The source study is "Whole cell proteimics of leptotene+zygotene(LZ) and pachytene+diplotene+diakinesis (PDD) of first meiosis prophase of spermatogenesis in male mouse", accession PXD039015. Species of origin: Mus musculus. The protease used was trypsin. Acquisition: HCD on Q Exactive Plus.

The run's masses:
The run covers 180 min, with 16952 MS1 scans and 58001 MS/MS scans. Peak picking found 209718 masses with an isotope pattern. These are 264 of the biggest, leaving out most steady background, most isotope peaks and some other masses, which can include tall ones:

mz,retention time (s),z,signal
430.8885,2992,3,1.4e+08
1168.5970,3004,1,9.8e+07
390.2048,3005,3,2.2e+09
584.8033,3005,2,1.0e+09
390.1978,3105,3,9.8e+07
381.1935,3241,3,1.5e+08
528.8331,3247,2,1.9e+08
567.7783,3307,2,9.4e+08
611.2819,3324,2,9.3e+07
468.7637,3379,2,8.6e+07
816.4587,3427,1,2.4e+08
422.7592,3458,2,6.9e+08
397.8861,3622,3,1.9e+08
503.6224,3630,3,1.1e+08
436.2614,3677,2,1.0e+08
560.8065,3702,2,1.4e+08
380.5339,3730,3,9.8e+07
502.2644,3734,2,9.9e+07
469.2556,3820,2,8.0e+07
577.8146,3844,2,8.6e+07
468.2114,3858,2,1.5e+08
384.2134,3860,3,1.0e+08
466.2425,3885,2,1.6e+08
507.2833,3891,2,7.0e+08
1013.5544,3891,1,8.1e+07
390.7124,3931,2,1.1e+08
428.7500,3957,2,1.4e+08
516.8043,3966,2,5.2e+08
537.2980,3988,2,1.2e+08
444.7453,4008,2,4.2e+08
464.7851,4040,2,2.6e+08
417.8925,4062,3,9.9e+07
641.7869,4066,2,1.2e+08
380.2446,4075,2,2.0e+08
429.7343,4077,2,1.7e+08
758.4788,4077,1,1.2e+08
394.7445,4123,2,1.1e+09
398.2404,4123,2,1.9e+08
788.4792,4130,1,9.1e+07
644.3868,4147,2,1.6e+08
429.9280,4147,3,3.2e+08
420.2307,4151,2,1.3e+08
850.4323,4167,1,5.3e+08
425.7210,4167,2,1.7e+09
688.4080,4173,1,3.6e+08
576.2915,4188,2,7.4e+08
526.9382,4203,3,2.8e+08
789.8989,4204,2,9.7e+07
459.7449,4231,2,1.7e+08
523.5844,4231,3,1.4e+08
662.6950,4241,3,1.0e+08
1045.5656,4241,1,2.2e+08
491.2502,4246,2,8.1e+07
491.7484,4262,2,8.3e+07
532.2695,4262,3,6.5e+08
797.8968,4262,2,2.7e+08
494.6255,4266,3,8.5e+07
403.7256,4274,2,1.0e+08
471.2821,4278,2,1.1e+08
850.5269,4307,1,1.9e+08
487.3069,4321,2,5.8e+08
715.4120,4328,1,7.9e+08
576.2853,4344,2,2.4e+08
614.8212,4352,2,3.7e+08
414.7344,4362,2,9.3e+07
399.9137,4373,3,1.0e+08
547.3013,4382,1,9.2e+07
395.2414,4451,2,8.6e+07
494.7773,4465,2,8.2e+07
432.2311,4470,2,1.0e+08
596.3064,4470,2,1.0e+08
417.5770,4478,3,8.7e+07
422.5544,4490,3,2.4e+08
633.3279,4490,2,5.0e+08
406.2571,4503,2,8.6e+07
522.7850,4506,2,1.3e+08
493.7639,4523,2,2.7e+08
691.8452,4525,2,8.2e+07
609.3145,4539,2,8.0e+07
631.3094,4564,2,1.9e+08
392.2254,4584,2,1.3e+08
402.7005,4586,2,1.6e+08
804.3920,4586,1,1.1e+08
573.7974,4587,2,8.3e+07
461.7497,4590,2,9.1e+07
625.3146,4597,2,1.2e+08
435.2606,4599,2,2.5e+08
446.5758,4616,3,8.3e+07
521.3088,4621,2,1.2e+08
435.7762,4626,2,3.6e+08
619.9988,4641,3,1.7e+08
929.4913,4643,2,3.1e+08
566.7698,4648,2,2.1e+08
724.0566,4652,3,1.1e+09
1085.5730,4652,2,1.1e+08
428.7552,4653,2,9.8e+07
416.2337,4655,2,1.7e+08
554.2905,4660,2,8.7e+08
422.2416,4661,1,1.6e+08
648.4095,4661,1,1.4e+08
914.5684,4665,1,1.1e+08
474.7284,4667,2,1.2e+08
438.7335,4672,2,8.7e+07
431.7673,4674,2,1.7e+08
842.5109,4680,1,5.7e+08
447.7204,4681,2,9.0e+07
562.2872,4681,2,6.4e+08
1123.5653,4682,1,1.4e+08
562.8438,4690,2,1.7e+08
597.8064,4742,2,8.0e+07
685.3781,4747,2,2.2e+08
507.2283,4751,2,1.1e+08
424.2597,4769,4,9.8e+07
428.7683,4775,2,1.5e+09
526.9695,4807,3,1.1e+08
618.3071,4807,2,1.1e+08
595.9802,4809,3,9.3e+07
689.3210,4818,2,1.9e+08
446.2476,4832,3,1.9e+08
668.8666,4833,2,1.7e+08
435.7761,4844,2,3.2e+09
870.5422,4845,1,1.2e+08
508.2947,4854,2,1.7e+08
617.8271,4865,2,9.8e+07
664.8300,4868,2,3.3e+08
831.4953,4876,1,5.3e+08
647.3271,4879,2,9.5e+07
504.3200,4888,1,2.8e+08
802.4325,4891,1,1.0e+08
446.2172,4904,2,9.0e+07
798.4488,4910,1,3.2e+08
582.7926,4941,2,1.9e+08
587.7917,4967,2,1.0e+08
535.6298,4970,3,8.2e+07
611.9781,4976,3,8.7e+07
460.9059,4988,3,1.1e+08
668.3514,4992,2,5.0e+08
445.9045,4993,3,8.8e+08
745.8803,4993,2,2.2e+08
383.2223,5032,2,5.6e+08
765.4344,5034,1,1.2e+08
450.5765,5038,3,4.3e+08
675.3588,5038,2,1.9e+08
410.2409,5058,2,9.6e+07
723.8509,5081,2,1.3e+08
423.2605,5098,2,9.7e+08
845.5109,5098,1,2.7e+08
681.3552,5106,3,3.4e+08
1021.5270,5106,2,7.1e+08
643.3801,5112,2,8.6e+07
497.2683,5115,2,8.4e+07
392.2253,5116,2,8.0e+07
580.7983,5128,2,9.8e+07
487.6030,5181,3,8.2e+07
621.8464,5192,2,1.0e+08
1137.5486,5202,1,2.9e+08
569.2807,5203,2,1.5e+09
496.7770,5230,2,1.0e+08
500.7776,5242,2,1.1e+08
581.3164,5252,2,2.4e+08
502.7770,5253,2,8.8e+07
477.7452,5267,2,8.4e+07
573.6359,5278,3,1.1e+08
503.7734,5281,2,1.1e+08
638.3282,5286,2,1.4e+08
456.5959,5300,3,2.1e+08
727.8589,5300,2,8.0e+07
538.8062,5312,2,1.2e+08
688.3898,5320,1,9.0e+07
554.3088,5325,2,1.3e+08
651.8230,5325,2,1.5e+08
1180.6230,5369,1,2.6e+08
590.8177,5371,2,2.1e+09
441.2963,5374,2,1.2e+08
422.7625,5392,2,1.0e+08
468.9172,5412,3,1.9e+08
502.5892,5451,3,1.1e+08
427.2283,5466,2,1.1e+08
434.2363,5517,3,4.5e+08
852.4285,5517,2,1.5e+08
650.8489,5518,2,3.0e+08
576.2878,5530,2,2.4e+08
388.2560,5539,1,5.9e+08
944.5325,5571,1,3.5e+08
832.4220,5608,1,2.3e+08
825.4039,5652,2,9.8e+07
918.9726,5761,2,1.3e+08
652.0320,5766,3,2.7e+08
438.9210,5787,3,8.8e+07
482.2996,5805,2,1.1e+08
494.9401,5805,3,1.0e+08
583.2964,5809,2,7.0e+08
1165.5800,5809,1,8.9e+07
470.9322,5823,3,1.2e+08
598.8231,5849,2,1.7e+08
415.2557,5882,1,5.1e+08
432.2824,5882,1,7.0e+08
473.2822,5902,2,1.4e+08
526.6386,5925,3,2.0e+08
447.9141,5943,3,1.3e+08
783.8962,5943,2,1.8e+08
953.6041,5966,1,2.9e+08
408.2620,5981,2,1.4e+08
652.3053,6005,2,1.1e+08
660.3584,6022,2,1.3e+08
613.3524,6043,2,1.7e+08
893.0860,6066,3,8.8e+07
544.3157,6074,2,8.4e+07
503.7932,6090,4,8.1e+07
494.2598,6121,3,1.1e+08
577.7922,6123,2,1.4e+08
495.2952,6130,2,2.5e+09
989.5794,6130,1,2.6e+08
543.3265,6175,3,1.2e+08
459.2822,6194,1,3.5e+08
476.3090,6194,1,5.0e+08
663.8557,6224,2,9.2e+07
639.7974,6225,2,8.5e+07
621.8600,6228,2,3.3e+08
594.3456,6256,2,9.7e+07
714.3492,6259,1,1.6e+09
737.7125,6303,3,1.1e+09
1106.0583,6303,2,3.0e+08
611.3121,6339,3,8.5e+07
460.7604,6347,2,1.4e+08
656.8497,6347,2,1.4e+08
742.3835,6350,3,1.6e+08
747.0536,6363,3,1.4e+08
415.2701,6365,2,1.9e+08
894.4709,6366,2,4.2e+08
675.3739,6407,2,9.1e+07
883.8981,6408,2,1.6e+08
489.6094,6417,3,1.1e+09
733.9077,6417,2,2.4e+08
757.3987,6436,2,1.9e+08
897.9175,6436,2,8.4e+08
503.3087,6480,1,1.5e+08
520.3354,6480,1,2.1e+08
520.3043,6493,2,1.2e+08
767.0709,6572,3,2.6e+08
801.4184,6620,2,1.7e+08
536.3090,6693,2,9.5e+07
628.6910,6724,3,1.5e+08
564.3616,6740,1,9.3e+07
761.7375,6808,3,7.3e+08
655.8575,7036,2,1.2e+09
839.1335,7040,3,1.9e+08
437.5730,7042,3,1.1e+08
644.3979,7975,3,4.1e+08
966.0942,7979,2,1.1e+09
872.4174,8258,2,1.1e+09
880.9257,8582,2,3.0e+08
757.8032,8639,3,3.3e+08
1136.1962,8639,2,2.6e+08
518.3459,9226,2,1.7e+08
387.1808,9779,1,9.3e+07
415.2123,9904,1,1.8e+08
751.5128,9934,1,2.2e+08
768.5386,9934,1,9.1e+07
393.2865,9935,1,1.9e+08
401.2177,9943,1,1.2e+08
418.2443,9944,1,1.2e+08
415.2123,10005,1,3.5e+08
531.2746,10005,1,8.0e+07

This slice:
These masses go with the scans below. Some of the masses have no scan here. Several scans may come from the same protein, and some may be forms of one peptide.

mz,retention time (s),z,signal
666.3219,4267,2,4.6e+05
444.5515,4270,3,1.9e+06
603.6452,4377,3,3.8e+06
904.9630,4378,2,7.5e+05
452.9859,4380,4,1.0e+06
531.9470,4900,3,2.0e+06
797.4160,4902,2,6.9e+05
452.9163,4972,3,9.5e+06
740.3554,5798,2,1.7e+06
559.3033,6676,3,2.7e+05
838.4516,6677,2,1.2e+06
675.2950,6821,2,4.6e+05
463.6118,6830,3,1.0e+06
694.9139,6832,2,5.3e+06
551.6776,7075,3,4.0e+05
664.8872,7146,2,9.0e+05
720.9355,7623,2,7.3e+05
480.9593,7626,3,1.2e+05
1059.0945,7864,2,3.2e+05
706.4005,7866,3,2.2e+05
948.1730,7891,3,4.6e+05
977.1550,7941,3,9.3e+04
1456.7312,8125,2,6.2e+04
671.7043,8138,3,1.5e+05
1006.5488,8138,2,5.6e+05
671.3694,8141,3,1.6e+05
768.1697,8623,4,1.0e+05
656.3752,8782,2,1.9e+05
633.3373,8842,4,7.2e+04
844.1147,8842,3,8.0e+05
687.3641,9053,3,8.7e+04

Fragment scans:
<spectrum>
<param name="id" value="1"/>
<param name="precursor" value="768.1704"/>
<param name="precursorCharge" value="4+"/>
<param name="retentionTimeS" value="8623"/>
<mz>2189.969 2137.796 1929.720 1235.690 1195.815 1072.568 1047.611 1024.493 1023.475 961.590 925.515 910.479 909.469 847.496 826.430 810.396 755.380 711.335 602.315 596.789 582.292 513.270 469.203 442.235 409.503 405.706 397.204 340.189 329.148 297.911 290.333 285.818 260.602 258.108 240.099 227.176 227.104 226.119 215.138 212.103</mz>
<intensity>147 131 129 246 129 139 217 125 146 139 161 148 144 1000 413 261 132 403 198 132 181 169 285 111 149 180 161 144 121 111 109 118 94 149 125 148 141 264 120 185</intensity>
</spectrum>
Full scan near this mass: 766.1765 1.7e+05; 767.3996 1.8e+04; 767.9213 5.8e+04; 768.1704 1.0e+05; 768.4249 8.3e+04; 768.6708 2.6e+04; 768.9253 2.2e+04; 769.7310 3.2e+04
Putative IDs:
* LAQEALEAVPQNEIEVVSTSLPELYVVK via the M+1 peak (prob. 90%)
Peak identities:
AQE internal	329.148
LPE internal	340.189
b_4	442.235
PQNE internal	469.203
b_5	513.270
PQNEI internal	582.292
PELYV internal	602.315
PQNEIE internal	711.335
b_7	755.380
b_8	826.430
y_7	847.496
b_9	925.515
y_9	1047.611
y_19++	1072.568
y_11	1235.690

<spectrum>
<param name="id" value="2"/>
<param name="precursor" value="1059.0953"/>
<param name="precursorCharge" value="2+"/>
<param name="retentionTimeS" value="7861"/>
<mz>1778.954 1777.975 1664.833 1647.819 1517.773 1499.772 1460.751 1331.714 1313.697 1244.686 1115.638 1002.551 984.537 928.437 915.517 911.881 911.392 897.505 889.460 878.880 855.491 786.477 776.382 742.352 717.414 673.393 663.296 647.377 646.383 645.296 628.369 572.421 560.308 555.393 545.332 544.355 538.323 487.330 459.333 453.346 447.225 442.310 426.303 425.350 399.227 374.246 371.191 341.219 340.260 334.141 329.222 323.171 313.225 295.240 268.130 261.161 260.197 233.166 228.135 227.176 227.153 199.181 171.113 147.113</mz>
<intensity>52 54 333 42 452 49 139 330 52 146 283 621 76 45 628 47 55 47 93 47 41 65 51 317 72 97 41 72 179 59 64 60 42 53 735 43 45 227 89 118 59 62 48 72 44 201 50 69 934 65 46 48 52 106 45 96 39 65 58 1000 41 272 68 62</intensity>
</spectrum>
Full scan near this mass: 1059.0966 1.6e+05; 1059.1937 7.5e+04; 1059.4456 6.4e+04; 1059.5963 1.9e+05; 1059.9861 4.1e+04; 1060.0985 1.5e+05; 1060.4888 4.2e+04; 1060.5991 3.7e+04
Putative IDs:
* ILLLFGESELSPTATPSTLK (prob. 99%)
Peak identities:
y_1	147.113
a_2	199.181
b_2	227.176
LF-CO internal	233.166
y_2	260.197
LF internal	261.161
FGE internal	334.141
b_3	340.260
PTAT internal	371.191
LLF internal	374.246
LSPT internal	399.227
a_4	425.350
LFGE internal	447.225
b_4	453.346
LLLF internal	487.330
y_5	545.332
y_6-H2O	628.369
y_6	646.383
y_7	717.414
b_7	786.477
b_8-H2O	855.491
y_17++	889.460
y_9-H2O	897.505
y_9	915.517
b_9-H2O	984.537
b_9	1002.551
b_10	1115.638
y_12	1244.686
y_13-H2O	1313.697
y_13	1331.714
y_14	1460.751
y_15-H2O	1499.772
y_15	1517.773
y_16-NH3	1647.819
y_16	1664.833

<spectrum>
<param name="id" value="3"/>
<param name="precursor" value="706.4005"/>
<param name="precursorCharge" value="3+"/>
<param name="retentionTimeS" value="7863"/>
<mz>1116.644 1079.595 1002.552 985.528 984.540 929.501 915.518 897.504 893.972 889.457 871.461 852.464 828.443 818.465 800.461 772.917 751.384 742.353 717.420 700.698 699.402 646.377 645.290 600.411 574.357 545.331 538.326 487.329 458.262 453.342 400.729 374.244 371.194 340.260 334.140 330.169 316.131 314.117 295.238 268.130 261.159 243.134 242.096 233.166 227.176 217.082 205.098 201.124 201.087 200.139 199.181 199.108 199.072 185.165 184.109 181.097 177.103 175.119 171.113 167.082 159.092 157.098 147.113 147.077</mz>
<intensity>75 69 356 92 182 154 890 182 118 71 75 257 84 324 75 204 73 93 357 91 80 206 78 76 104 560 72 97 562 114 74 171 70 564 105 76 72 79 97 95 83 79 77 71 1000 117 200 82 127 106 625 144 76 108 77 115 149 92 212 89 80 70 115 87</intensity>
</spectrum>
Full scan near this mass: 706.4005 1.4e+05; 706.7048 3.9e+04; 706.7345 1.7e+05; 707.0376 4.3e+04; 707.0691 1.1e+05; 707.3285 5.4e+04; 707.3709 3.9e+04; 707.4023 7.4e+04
Same neutral mass as scan 2, in a different charge state and at about the same time. Shared peaks include that scan's b_4, b_9, y_1, y_5, y_6, y_7, y_9 and y_17++.
Putative IDs:
* ILLLFGESELSPTATPSTLK (prob. 99%)
Peak identities:
y_1	147.113
PT-CO internal	171.113
FG-CO internal	177.103
PT-H2O internal	181.097
ES-H2O internal	199.072
PT internal	199.108
a_2	199.181
LS internal	201.124
FG internal	205.098
ES internal	217.082
b_2	227.176
LF-CO internal	233.166
EL internal	243.134
LF internal	261.159
FGE-H2O internal	316.131
SEL internal	330.169
FGE internal	334.140
b_3	340.260
PTAT internal	371.194
LLF internal	374.244
y_8-H2O++	400.729
b_4	453.342
y_9++	458.262
LLLF internal	487.329
y_5	545.331
b_5	600.411
y_6	646.377
y_7-H2O	699.402
y_7	717.420
y_8-H2O	800.461
y_8	818.465
y_17++	889.457
y_9-H2O	897.504
y_9	915.518
b_9-H2O	984.540
y_10-NH3	985.528
b_9	1002.552

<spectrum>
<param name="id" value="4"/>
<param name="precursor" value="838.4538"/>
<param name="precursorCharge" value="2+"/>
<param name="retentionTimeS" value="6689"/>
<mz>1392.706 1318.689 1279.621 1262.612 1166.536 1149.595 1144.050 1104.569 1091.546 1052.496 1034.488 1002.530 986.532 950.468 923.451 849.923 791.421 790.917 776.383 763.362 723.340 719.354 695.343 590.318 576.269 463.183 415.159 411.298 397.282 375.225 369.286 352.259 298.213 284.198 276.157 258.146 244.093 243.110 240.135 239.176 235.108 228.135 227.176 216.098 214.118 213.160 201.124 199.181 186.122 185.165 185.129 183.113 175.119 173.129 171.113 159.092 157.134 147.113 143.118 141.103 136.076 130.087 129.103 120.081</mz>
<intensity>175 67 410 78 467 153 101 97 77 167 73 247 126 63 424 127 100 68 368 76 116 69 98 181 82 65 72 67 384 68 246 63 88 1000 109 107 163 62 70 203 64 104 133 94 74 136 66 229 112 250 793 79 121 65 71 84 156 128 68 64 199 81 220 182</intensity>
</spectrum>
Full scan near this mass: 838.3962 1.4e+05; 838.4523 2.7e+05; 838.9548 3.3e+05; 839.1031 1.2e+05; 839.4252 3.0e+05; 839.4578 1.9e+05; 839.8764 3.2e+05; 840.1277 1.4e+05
Putative IDs:
* IAVILNEFGEGSAVEK (prob. 99%)
Peak identities:
F immonium	120.081
y_1-H2O	129.103
y_1-NH3	130.087
AV-CO internal	143.118
y_1	147.113
a_2	157.134
AV internal	171.113
b_2	185.129
VI-CO internal	185.165
IL-CO internal	199.181
VI internal	213.160
GSA internal	216.098
IL internal	227.176
LN internal	228.135
NE internal	244.093
y_2-H2O	258.146
y_2	276.157
b_3	284.198
a_4	369.286
y_3	375.225
b_4	397.282
EFGE internal	463.183
y_6	590.318
y_7	719.354
y_8	776.383
y_9	923.451
y_10-H2O	1034.488
y_10	1052.496
y_11	1166.536
y_12	1279.621
y_13	1392.706

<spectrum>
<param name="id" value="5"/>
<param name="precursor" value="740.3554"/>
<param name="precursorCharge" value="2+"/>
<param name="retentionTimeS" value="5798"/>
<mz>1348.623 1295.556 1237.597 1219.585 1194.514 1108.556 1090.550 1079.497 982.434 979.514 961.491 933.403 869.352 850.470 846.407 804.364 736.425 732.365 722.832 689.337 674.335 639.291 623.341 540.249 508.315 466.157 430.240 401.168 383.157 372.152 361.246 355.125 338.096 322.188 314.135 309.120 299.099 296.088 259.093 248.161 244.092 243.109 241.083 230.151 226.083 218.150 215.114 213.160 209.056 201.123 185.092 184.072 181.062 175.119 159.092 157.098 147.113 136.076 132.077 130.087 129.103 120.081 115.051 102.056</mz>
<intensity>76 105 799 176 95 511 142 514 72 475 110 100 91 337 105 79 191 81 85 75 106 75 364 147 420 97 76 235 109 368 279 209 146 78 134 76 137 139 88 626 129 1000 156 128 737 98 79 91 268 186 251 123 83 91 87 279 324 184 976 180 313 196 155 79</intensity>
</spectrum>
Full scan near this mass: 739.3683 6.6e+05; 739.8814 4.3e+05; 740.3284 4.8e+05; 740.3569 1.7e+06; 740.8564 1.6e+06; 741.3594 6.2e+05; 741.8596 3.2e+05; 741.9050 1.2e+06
Putative IDs:
* NQEEENLDFITK (prob. 99%)
Peak identities:
E immonium	102.056
F immonium	120.081
y_1-H2O	129.103
y_1-NH3	130.087
y_1	147.113
a_2	215.114
b_2-NH3	226.083
y_2-H2O	230.151
EE-H2O internal	241.083
b_2	243.109
EN internal	244.092
y_2	248.161
EE internal	259.093
b_3-NH3	355.125
y_3	361.246
b_3	372.152
y_4	508.315
y_5	623.341
y_6	736.425
y_7	850.470
y_8	979.514
y_9-H2O	1090.550
y_9	1108.556
y_10-H2O	1219.585
y_10	1237.597
y_11-NH3	1348.623

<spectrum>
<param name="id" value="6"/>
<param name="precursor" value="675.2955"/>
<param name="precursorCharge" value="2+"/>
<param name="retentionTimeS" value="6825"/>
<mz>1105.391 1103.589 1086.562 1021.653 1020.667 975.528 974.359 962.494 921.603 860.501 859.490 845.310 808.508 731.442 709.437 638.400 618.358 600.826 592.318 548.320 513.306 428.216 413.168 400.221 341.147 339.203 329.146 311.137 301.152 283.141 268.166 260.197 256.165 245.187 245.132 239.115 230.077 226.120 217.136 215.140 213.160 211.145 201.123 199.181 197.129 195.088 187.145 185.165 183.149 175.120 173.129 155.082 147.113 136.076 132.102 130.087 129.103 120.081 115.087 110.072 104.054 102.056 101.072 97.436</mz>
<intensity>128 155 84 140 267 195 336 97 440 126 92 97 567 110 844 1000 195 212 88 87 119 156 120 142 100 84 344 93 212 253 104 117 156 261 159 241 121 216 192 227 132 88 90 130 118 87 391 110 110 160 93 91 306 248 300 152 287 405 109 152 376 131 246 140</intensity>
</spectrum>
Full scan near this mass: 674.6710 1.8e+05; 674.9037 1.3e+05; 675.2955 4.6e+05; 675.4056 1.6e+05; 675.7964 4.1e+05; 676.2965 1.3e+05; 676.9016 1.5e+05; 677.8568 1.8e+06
Putative IDs:
* AAGEEEEEEMLI (prob. 90%)
Peak identities:
E immonium	102.056
M immonium	104.054
a_2	115.087
y_1	132.102
y_2	245.187
a_4	301.152
b_4-H2O	311.137
b_4	329.146
b_8	845.310
b_9	974.359
b_10	1105.391

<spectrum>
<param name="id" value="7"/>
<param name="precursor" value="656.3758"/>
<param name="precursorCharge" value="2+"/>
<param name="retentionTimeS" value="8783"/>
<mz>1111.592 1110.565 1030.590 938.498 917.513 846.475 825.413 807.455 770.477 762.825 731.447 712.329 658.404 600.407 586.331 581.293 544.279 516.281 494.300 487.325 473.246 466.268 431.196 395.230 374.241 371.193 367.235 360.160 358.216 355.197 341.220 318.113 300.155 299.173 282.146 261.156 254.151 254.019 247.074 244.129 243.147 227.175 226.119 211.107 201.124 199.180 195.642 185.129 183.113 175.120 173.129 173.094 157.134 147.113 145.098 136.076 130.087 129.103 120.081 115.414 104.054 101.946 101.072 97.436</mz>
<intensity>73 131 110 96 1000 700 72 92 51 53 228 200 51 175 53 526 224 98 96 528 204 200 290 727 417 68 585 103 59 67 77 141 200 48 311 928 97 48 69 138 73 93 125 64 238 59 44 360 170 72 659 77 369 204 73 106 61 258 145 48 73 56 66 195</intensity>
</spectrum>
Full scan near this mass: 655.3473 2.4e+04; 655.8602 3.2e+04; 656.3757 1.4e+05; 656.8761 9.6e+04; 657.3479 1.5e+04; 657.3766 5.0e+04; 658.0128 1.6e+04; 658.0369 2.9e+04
Putative IDs:
* (-17.03)-QVALADMILINK (prob. 99%)
Peak identities:
Q immonium	101.072
M immonium	104.054
y_1-H2O	129.103
y_1-NH3	130.087
y_1	147.113
AL-CO internal	157.134
a_2	183.113
AL internal	185.129
IL-CO internal	199.180
b_2	211.107
IL internal	227.175
y_2-H2O	243.147
y_2-NH3	244.129
DM internal	247.074
a_3	254.151
y_2	261.156
b_3	282.146
LAD internal	300.155
ADM internal	318.113
LIN internal	341.220
MIL internal	358.216
DMI internal	360.160
a_4	367.235
ALAD internal	371.193
y_3	374.241
b_4	395.230
LADM internal	431.196
b_5	466.268
DMIL internal	473.246
y_4	487.325
b_6	581.293
y_5	600.407
b_7	712.329
y_6	731.447
b_8	825.413
y_7	846.475
y_8	917.513
b_9	938.498
y_9	1030.590

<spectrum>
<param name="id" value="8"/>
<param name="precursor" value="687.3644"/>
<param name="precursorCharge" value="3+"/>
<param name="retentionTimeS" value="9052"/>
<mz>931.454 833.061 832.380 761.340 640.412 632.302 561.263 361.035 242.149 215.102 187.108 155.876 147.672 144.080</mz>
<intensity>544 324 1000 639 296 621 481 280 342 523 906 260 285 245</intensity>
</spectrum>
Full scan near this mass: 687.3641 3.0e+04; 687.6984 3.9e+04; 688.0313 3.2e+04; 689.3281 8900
Putative IDs:
* DVLQQLFLTAVAEAEEQR (prob. 90%)
Peak identities:
a_2	187.108
b_2	215.102
LQ internal	242.149
y_4	561.263
y_5	632.302
y_6	761.340
y_7	832.380
y_8	931.454

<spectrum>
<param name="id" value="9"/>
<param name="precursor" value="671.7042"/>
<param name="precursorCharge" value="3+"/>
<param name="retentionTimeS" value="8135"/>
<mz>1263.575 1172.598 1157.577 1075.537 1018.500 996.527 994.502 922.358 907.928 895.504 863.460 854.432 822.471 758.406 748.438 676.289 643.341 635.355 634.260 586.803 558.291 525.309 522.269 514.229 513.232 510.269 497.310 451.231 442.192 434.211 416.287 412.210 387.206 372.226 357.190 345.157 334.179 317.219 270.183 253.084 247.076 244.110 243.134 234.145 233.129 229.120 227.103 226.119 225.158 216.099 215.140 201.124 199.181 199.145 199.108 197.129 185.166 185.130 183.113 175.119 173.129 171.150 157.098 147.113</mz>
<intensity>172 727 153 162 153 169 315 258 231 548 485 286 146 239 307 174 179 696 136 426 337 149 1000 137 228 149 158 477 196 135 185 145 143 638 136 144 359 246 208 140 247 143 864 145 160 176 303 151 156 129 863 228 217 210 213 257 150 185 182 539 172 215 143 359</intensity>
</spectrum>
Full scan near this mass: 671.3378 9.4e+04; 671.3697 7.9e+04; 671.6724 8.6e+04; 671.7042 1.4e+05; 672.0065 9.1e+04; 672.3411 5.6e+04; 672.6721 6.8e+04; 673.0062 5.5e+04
Putative IDs:
* GVLTWGLLPGPYSLGEPQK via the M+1 peak (prob. 99%)
Peak identities:
y_1	147.113
b_2	157.098
b_3	270.183
TWG internal	345.157
WGL internal	357.190
y_3	372.226
y_5	558.291
y_11++	586.803
y_12++	643.341
y_7	758.406
y_16-NH3++	863.460
y_10	1075.537
y_11	1172.598

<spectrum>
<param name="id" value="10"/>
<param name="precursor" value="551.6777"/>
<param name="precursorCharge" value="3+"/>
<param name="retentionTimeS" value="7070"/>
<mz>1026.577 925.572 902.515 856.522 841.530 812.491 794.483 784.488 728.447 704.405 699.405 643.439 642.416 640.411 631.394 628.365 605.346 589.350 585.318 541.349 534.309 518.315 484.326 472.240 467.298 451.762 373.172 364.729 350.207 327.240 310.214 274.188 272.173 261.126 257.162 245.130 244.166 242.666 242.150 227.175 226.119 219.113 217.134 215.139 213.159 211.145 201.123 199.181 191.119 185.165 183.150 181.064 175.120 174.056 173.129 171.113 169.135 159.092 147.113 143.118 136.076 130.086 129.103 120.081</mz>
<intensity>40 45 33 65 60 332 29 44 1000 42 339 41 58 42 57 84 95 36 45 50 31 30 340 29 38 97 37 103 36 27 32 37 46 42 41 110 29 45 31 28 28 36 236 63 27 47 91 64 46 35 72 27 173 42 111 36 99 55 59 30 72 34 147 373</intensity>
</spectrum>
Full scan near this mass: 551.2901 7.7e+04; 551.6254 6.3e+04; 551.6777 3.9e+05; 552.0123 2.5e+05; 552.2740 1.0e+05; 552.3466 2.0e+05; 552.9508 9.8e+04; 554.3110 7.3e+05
Putative IDs:
* KVVTAEAIIPFPLVR (prob. 99%)
Peak identities:
F immonium	120.081
VT-CO internal	173.129
y_1	175.120
LV-CO internal	185.165
II-CO internal	199.181
VT internal	201.123
b_2-NH3	211.145
LV internal	213.159
PF-CO internal	217.134
II internal	227.175
y_4++	242.666
PF internal	245.130
y_2-NH3	257.162
y_2	274.188
b_3-NH3	310.214
b_3	327.240
b_7++	350.207
y_6++	364.729
TAEA internal	373.172
y_4-NH3	467.298
y_4	484.326
b_6	628.365
y_5	631.394
b_7	699.405
y_6	728.447
b_8-H2O	794.483
b_8	812.491
y_7	841.530
b_9	925.572

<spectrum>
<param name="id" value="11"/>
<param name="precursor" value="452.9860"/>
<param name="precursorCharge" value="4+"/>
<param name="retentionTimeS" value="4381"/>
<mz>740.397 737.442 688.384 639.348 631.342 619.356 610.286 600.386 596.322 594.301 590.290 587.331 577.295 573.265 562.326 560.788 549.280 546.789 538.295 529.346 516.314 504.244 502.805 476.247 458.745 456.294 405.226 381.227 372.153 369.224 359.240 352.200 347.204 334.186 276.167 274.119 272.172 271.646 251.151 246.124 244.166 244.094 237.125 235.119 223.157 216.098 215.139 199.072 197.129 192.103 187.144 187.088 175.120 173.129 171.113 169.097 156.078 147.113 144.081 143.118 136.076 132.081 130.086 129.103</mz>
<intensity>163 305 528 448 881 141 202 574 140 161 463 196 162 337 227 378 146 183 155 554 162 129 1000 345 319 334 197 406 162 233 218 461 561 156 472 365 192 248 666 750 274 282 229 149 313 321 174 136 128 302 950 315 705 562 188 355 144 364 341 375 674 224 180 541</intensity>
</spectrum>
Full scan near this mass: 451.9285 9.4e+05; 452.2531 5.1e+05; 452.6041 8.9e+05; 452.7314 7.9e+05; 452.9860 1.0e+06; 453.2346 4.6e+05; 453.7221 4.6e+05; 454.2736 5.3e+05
Putative IDs:
* HLTEEKPDGLVNEATR (prob. 99%)
Peak identities:
y_1	175.120
a_2	223.157
b_2	251.151
y_2	276.167
b_3-H2O	334.186
y_3	347.204
b_3	352.200
y_4	476.247
b_9++	504.244
b_10++	560.788
y_5-NH3	573.265
y_5	590.290
b_5	610.286

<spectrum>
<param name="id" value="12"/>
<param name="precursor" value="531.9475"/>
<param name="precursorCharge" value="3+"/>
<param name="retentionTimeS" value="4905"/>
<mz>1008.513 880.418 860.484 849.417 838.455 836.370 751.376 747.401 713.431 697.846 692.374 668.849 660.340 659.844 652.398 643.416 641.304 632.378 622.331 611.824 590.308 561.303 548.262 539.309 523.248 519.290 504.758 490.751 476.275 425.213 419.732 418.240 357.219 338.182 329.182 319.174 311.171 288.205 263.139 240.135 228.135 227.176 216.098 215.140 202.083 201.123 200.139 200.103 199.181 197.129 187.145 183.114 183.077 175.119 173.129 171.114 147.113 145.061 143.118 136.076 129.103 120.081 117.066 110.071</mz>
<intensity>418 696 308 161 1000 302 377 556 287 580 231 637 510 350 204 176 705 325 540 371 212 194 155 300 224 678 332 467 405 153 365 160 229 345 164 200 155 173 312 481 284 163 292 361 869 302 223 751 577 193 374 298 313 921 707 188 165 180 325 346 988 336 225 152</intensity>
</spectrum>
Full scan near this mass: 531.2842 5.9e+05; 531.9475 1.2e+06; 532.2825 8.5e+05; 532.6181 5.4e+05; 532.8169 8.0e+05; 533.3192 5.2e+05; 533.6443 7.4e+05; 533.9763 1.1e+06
Putative IDs:
* GSLNTLKEEGNLYR (prob. 99%)
Peak identities:
a_2	117.066
Y immonium	136.076
b_2	145.061
y_1	175.119
b_3-H2O	240.135
LNT-H2O internal	311.171
LNT internal	329.182
y_2	338.182
y_8++	504.758
y_9++	561.303
y_10++	611.824
y_5	622.331
y_11-H2O++	659.844
y_11-NH3++	660.340
y_11++	668.849
y_6	751.376
y_7	880.418
y_8	1008.513

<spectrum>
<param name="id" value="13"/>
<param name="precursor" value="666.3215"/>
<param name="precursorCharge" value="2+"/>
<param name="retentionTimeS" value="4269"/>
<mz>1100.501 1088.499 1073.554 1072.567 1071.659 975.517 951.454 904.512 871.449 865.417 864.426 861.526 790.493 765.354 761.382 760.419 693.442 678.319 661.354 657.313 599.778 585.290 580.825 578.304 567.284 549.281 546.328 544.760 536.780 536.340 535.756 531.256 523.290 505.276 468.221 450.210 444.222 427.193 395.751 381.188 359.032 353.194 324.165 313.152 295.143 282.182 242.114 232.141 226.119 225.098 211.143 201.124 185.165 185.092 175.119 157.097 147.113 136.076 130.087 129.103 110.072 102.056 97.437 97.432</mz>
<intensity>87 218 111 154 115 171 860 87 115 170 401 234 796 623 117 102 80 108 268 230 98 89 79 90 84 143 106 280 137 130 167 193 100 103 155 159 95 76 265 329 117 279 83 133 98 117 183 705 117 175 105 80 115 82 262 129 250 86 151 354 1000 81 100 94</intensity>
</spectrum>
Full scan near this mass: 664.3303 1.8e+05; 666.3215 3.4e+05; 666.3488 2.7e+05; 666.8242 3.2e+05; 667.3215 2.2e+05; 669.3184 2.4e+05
Putative IDs:
* GSVHSVSFSPDGR (prob. 99%)
Peak identities:
H immonium	110.072
SP-CO internal	157.097
y_1	175.119
SP internal	185.092
HS internal	225.098
b_3-H2O	226.119
y_2	232.141
SVH internal	324.165
a_4	353.194
b_4	381.188
y_4-NH3	427.193
y_4	444.222
b_5-H2O	450.210
b_5	468.221
y_5	531.256
y_10-H2O++	535.756
y_10++	544.760
b_6-H2O	549.281
b_6	567.284
y_11-H2O++	585.290
precursor-H2O++	657.313
y_6	678.319
y_7	765.354
y_8	864.426
y_9	951.454
y_10	1088.499
b_11	1100.501

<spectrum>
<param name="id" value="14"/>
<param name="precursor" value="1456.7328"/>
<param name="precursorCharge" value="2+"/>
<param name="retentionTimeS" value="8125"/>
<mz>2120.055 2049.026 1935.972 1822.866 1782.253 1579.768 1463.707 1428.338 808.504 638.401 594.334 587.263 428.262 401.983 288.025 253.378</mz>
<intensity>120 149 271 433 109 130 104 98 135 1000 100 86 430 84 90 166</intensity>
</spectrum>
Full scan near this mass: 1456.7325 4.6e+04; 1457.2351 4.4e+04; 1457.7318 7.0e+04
Putative IDs:
* MTEFGNLALIDQDAGEENGVAVPLPGVR (prob. 60%)
Peak identities:
y_4	428.262
y_6	638.401
y_8	808.504
y_18	1822.866
y_19	1935.972
y_20	2049.026

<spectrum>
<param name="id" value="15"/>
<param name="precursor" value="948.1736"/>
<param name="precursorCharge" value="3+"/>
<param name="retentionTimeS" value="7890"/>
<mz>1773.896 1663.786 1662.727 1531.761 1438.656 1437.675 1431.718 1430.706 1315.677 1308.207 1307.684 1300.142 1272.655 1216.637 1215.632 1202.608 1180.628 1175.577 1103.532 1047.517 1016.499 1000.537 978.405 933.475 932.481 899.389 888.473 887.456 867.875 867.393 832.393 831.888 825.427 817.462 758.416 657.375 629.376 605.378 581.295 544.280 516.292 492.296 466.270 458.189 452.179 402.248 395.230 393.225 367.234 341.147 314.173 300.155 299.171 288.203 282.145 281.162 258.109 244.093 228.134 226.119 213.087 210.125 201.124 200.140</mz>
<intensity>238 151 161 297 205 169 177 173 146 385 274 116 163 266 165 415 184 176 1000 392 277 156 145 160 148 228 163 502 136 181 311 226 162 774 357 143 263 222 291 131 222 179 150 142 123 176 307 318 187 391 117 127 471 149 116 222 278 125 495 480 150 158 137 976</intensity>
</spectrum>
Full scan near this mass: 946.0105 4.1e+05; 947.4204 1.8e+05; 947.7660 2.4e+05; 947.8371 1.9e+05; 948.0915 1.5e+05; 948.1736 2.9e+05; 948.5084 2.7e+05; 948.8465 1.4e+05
Putative IDs:
* QVALADMILINKTDLVSEEELNNLR via the M+1 peak (prob. 99%)
Peak identities:
a_2	200.140
b_2-H2O	210.125
b_2	228.134
b_3-H2O	281.162
b_3-NH3	282.145
y_2	288.203
b_3	299.171
LAD internal	300.155
b_4-NH3	395.230
y_3	402.248
b_5-NH3	466.270
y_4	516.292
b_6-NH3	581.295
y_5	629.376
y_6	758.416
y_7	887.456
y_17++	1000.537
y_8	1016.499
y_9	1103.532
y_10	1202.608
y_21++	1215.632
y_23++	1307.684
y_11	1315.677
y_12	1430.706
y_12 isotope	1431.718
y_13	1531.761
y_15	1773.896

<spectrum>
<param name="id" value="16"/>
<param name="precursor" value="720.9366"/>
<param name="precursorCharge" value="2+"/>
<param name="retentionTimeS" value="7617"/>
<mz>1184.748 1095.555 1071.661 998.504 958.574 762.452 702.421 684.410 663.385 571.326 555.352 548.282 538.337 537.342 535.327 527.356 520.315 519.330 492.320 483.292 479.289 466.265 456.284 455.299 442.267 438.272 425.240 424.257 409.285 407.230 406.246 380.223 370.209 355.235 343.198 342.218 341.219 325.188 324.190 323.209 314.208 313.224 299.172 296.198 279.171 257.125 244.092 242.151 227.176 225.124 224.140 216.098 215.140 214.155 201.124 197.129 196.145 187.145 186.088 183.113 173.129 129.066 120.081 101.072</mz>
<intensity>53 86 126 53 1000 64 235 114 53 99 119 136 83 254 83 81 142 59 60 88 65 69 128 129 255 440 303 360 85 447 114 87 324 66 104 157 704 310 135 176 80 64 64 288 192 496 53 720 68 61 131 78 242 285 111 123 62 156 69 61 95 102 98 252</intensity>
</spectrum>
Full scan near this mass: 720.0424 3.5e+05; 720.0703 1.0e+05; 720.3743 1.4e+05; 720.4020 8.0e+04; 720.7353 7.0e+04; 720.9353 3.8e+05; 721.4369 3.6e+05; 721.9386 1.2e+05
Putative IDs:
* AGQLLPVVQFLQK (prob. 99%)
Peak identities:
a_2	101.072
F immonium	120.081
b_2	129.066
b_3	257.125
PVV internal	296.198
GQL internal	299.172
QLL internal	355.235
b_4	370.209
LPVV internal	409.285
PVVQ internal	424.257
a_5	455.299
b_5-NH3	466.265
b_5	483.292
y_4	535.327
PVVQF internal	571.326
y_5	663.385
PVVQFL internal	684.410
y_6	762.452
y_8	958.574
y_9	1071.661
y_10	1184.748

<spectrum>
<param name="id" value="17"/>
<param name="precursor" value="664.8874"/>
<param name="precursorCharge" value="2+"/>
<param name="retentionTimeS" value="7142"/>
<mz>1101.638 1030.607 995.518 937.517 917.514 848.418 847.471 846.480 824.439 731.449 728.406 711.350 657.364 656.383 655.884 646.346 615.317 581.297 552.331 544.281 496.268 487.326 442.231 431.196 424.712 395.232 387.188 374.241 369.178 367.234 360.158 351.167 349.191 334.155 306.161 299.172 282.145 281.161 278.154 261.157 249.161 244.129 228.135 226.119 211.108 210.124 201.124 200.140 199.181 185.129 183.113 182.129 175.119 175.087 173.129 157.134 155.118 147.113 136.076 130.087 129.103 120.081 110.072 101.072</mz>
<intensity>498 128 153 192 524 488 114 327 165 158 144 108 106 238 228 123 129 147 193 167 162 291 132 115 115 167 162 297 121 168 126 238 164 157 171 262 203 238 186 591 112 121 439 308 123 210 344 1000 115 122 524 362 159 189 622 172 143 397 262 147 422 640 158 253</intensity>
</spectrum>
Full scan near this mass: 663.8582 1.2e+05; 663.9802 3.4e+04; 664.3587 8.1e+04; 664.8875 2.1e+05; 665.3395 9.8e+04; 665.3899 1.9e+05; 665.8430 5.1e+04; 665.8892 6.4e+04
Relative to scan 7, this peptide measures about 17.02 Da heavier. Shared peaks include that scan's y_1, y_2, y_3, y_4, y_6, y_7, y_8 and y_9. Moved by the same mass: scan 7's b_2 to 228.135, b_3 to 299.172.
Putative IDs:
* QVALADMILINK (prob. 99%)
Peak identities:
a_1	101.072
y_1-H2O	129.103
y_1-NH3	130.087
y_1	147.113
AL-CO internal	157.134
AL internal	185.129
a_2	200.140
b_2-H2O	210.124
b_2-NH3	211.108
b_2	228.135
y_2-NH3	244.129
y_2	261.157
b_3-H2O	281.161
b_3-NH3	282.145
b_3	299.172
DMI internal	360.158
y_3	374.241
b_4-NH3	395.232
LADM internal	431.196
y_4	487.326
b_6-NH3	581.297
precursor-H2O++	655.884
precursor-H2O++ isotope	656.383
b_7-H2O	711.350
y_6	731.449
b_8-H2O	824.439
y_7	846.480
y_8	917.514
b_9-H2O	937.517
y_9	1030.607
y_10	1101.638

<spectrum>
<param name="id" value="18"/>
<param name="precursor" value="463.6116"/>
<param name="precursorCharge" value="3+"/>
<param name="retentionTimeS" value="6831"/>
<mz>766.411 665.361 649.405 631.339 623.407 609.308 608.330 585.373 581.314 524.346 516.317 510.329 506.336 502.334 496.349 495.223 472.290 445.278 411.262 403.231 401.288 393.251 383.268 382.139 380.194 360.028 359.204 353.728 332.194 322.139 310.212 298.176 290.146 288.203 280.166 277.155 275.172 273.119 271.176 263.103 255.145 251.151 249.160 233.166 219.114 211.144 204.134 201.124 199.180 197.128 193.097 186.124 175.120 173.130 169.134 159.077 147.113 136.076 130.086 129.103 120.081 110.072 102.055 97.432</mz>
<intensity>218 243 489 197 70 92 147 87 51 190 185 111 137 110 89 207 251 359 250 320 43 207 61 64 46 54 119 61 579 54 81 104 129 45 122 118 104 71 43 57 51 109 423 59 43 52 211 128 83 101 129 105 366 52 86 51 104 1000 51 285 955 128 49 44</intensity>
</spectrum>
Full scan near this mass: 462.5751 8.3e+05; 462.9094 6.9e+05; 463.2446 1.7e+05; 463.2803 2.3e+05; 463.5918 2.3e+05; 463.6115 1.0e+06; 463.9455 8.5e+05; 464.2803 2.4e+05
Putative IDs:
* IPVTIVTGYLGAGK (prob. 99%)
Peak identities:
y_1-H2O	129.103
y_1-NH3	130.086
Y immonium	136.076
y_1	147.113
y_2-H2O	186.124
y_2	204.134
b_2	211.144
y_3	275.172
PVT-H2O internal	280.166
PVT internal	298.176
b_3	310.212
TGY internal	322.139
y_4	332.194
a_4	383.268
b_4-H2O	393.251
b_4	411.262
y_5	445.278
a_5	496.349
b_5-H2O	506.336
PVTIV internal	510.329
b_5	524.346
b_6	623.407
y_7	665.361
y_8	766.411
Apparently also in the isolation window: IHEDIFDIIDR (3+, m/z 462.58): y_1 175.120, b_2 251.151, y_2 290.146, b_3 380.194, y_3 403.231, b_4 495.223, y_4 516.317, y_5 631.339

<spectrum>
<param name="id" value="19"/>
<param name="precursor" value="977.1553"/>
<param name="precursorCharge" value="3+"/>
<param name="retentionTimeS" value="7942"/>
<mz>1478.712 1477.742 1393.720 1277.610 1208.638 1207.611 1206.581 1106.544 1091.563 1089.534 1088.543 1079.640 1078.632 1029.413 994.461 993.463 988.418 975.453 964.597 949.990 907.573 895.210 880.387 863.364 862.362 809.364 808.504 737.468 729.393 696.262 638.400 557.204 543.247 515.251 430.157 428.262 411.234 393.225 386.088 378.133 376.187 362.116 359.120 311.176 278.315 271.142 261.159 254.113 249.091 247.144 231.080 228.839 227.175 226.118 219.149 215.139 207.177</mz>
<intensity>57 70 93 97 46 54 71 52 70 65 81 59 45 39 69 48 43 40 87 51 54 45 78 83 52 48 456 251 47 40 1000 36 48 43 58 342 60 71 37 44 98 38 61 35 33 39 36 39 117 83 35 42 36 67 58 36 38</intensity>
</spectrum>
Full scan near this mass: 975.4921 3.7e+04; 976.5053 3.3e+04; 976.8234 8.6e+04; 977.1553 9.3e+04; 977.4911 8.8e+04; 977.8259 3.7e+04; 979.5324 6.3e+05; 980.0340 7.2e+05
Putative IDs:
* M(+15.99)TEFGNLALIDQDAGEENGVAVPLPGVR via the M+1 peak (prob. 95%)
Peak identities:
LI internal	227.175
b_2-H2O	231.080
b_2	249.091
NGV internal	271.142
DQD internal	359.120
b_3	378.133
y_4-NH3	411.234
y_4	428.262
DQDA internal	430.157
y_6	638.400
b_6	696.262
y_7	737.468
y_8	808.504
b_8-NH3	863.364
b_8	880.387
y_9	907.573
y_10	964.597
b_9-H2O	975.453
b_9	993.463
b_9 isotope	994.461
y_11	1078.632
y_11 isotope	1079.640
b_10-H2O	1088.543
b_10-NH3	1089.534
b_10	1106.544

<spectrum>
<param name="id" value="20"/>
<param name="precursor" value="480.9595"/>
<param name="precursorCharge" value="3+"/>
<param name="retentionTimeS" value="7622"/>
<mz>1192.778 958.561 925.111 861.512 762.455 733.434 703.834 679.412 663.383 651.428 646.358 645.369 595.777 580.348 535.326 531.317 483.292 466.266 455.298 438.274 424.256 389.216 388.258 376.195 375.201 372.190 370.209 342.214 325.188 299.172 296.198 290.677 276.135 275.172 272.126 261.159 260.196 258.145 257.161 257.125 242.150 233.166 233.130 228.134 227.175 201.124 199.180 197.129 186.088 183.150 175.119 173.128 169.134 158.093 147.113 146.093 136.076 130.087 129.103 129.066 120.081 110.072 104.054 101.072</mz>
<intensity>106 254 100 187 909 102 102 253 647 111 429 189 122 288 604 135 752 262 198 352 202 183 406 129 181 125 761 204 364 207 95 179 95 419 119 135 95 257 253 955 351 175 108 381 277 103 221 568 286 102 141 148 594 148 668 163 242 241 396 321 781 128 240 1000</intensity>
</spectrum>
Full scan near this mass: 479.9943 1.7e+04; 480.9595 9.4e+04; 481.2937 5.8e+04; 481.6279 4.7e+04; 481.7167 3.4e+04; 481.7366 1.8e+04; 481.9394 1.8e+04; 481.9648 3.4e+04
The same neutral mass as scan 16, in a different charge state and at about the same time. Recurring here: scan 16's b_2, b_3, b_4, b_5, y_4, y_5, y_6 and y_8.
Putative IDs:
* AGQLLPVVQFLQK (prob. 99%)
Peak identities:
a_2	101.072
F immonium	120.081
b_2	129.066
y_1-H2O	129.103
y_1-NH3	130.087
y_1	147.113
GQ-CO internal	158.093
PV-CO internal	169.134
GQ internal	186.088
PV internal	197.129
LL-CO internal	199.180
LL internal	227.175
VQ internal	228.134
FL-CO internal	233.166
QL internal	242.150
b_3	257.125
y_2-H2O	257.161
y_2-NH3	258.145
FL internal	261.159
y_2	275.172
QF internal	276.135
PVV internal	296.198
GQL internal	299.172
a_4	342.214
b_4	370.209
VQF internal	375.201
y_3	388.258
PVVQ internal	424.256
y_11+++	438.274
a_5	455.298
b_5-NH3	466.266
b_5	483.292
y_4	535.326
b_6	580.348
y_5-NH3	646.358
y_5	663.383
b_7	679.412
y_6	762.455
y_7	861.512
y_8	958.561

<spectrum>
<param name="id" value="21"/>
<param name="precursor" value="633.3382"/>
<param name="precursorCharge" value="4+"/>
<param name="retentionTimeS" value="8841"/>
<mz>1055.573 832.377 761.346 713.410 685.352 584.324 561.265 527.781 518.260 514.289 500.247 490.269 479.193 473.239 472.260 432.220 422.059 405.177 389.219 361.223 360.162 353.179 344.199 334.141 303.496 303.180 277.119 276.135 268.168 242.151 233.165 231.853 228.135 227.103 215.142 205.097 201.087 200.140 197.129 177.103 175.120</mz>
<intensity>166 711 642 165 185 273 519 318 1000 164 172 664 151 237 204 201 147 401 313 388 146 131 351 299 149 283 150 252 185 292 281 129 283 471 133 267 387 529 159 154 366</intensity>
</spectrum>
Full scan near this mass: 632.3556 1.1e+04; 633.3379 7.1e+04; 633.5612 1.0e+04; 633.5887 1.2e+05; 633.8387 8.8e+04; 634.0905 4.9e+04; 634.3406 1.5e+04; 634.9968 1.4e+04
Relative to scan 8, the neutral mass is about 470.25 Da heavier. Recurring here: that scan's y_4, y_6 and y_7. Shifted by that mass: scan 8's b_2 to 685.352 (b_6 here).
Putative IDs:
* NLDKDVLQQLFLTAVAEAEEQR (prob. 90%)
Peak identities:
y_1	175.120
a_2	200.140
b_2	228.135
AVA internal	242.151
y_2	303.180
QLF internal	389.219
y_3	432.220
b_9++	527.781
y_4	561.265
b_10++	584.324
b_6	685.352
y_6	761.346
y_7	832.377

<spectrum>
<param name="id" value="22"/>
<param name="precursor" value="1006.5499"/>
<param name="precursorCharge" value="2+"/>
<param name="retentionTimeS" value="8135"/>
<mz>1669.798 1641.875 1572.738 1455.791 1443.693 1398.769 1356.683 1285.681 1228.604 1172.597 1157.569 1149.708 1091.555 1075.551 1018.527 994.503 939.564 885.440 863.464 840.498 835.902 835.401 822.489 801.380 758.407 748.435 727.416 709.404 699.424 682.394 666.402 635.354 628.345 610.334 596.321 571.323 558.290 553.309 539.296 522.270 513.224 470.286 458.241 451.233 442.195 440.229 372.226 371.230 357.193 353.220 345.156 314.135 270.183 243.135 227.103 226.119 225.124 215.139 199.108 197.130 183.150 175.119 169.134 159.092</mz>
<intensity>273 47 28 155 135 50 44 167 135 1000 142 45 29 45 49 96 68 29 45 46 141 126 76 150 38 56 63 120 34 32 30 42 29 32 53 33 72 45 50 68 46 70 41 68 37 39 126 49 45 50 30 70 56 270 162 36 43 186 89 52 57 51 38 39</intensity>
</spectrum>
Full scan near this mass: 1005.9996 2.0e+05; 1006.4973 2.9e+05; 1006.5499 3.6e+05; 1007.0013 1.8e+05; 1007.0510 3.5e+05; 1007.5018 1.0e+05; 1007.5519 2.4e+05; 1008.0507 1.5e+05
Putative IDs:
* GVLTWGLLPGPYSLGEPQK (prob. 99%)
Peak identities:
W immonium	159.092
LT-H2O internal	197.130
EP-CO internal	199.108
LT internal	215.139
PQ internal	226.119
EP internal	227.103
b_3	270.183
TWG internal	345.156
b_4-H2O	353.220
WGL internal	357.193
b_4	371.230
y_3	372.226
LTWG internal	458.241
b_5-H2O	539.296
y_5	558.290
b_6-H2O	596.321
a_7	699.424
b_7-H2O	709.404
b_7	727.416
y_7	758.407
b_8-H2O	822.489
b_8	840.498
y_9	1018.527
y_10	1075.551
y_11	1172.597
y_12	1285.681
y_13	1398.769
y_14	1455.791
y_15	1641.875
Apparently also in the isolation window: ELVPESQAYMDLLAFER (2+, m/z 1006.00): y_1 175.119, b_2 243.135, y_3 451.233, y_4 522.270, y_5 635.354, y_6 748.435, y_7 863.464, y_8 994.503, y_9 1157.569, y_10 1228.604, y_12 1443.693, y_13 1572.738, y_14 1669.798

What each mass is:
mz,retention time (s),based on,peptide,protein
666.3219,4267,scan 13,GSVHSVSFSPDGR,Pwp2
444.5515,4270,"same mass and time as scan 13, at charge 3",GSVHSVSFSPDGR,Pwp2
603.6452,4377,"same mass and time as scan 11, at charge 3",HLTEEKPDGLVNEATR,Zng1
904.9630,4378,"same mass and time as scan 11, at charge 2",HLTEEKPDGLVNEATR,Zng1
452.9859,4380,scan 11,HLTEEKPDGLVNEATR,Zng1
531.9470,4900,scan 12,GSLNTLKEEGNLYR,Msto1
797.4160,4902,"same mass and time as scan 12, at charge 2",GSLNTLKEEGNLYR,Msto1
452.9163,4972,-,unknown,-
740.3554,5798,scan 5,NQEEENLDFITK,Zng1
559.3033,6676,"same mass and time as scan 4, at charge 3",IAVILNEFGEGSAVEK,Zng1
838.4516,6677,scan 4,IAVILNEFGEGSAVEK,Zng1
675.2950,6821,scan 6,AAGEEEEEEMLI,Pwp2
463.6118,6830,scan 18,IPVTIVTGYLGAGK,Zng1
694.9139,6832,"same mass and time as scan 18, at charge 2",IPVTIVTGYLGAGK,Zng1
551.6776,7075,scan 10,KVVTAEAIIPFPLVR,Msto1
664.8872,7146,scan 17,QVALADMILINK,Zng1
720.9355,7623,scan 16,AGQLLPVVQFLQK,Pwp2
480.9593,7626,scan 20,AGQLLPVVQFLQK,Pwp2
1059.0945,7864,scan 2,ILLLFGESELSPTATPSTLK,Nfatc2ip
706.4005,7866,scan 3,ILLLFGESELSPTATPSTLK,Nfatc2ip
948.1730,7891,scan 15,QVALADMILINKTDLVSEEELNNLR via the M+1 peak,Zng1
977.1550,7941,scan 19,M(+15.99)TEFGNLALIDQDAGEENGVAVPLPGVR via the M+1 peak,Pwp2
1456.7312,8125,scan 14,MTEFGNLALIDQDAGEENGVAVPLPGVR (uncertain),"Pwp2, if the peptide is right"
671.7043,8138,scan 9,GVLTWGLLPGPYSLGEPQK via the M+1 peak,Msto1
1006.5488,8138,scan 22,GVLTWGLLPGPYSLGEPQK,Msto1
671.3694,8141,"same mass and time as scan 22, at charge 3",GVLTWGLLPGPYSLGEPQK,Msto1
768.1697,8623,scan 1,LAQEALEAVPQNEIEVVSTSLPELYVVK via the M+1 peak,Pwp2
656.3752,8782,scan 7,(-17.03)-QVALADMILINK,Zng1
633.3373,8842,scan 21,NLDKDVLQQLFLTAVAEAEEQR,Zng1
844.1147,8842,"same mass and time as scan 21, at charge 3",NLDKDVLQQLFLTAVAEAEEQR,Zng1
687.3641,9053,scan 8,DVLQQLFLTAVAEAEEQR,Zng1

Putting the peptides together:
- Scans 1, 6, 13, 16, 19 and 20: 5 peptides of Periodic tryptophan protein 2 homolog (Pwp2, Q8BU03). These scans cover residues 97-109, 663-690, 774-801, 838-850 and 908-919 of its 919 residues. Scan 14 may belong here too.
- Scans 4, 5, 7, 8, 11, 15, 17, 18 and 21: 8 peptides of Zinc-regulated GTPase metalloprotein activator 1 (Zng1, Q8VEH6). These scans cover residues 28-53, 69-84, 175-215 and 360-381 of its 393 residues.
- Scans 9, 10, 12 and 22: 3 peptides of Protein misato homolog 1 (Msto1, Q2YDW2). These scans cover residues 74-87, 243-261 and 352-366 of its 556 residues.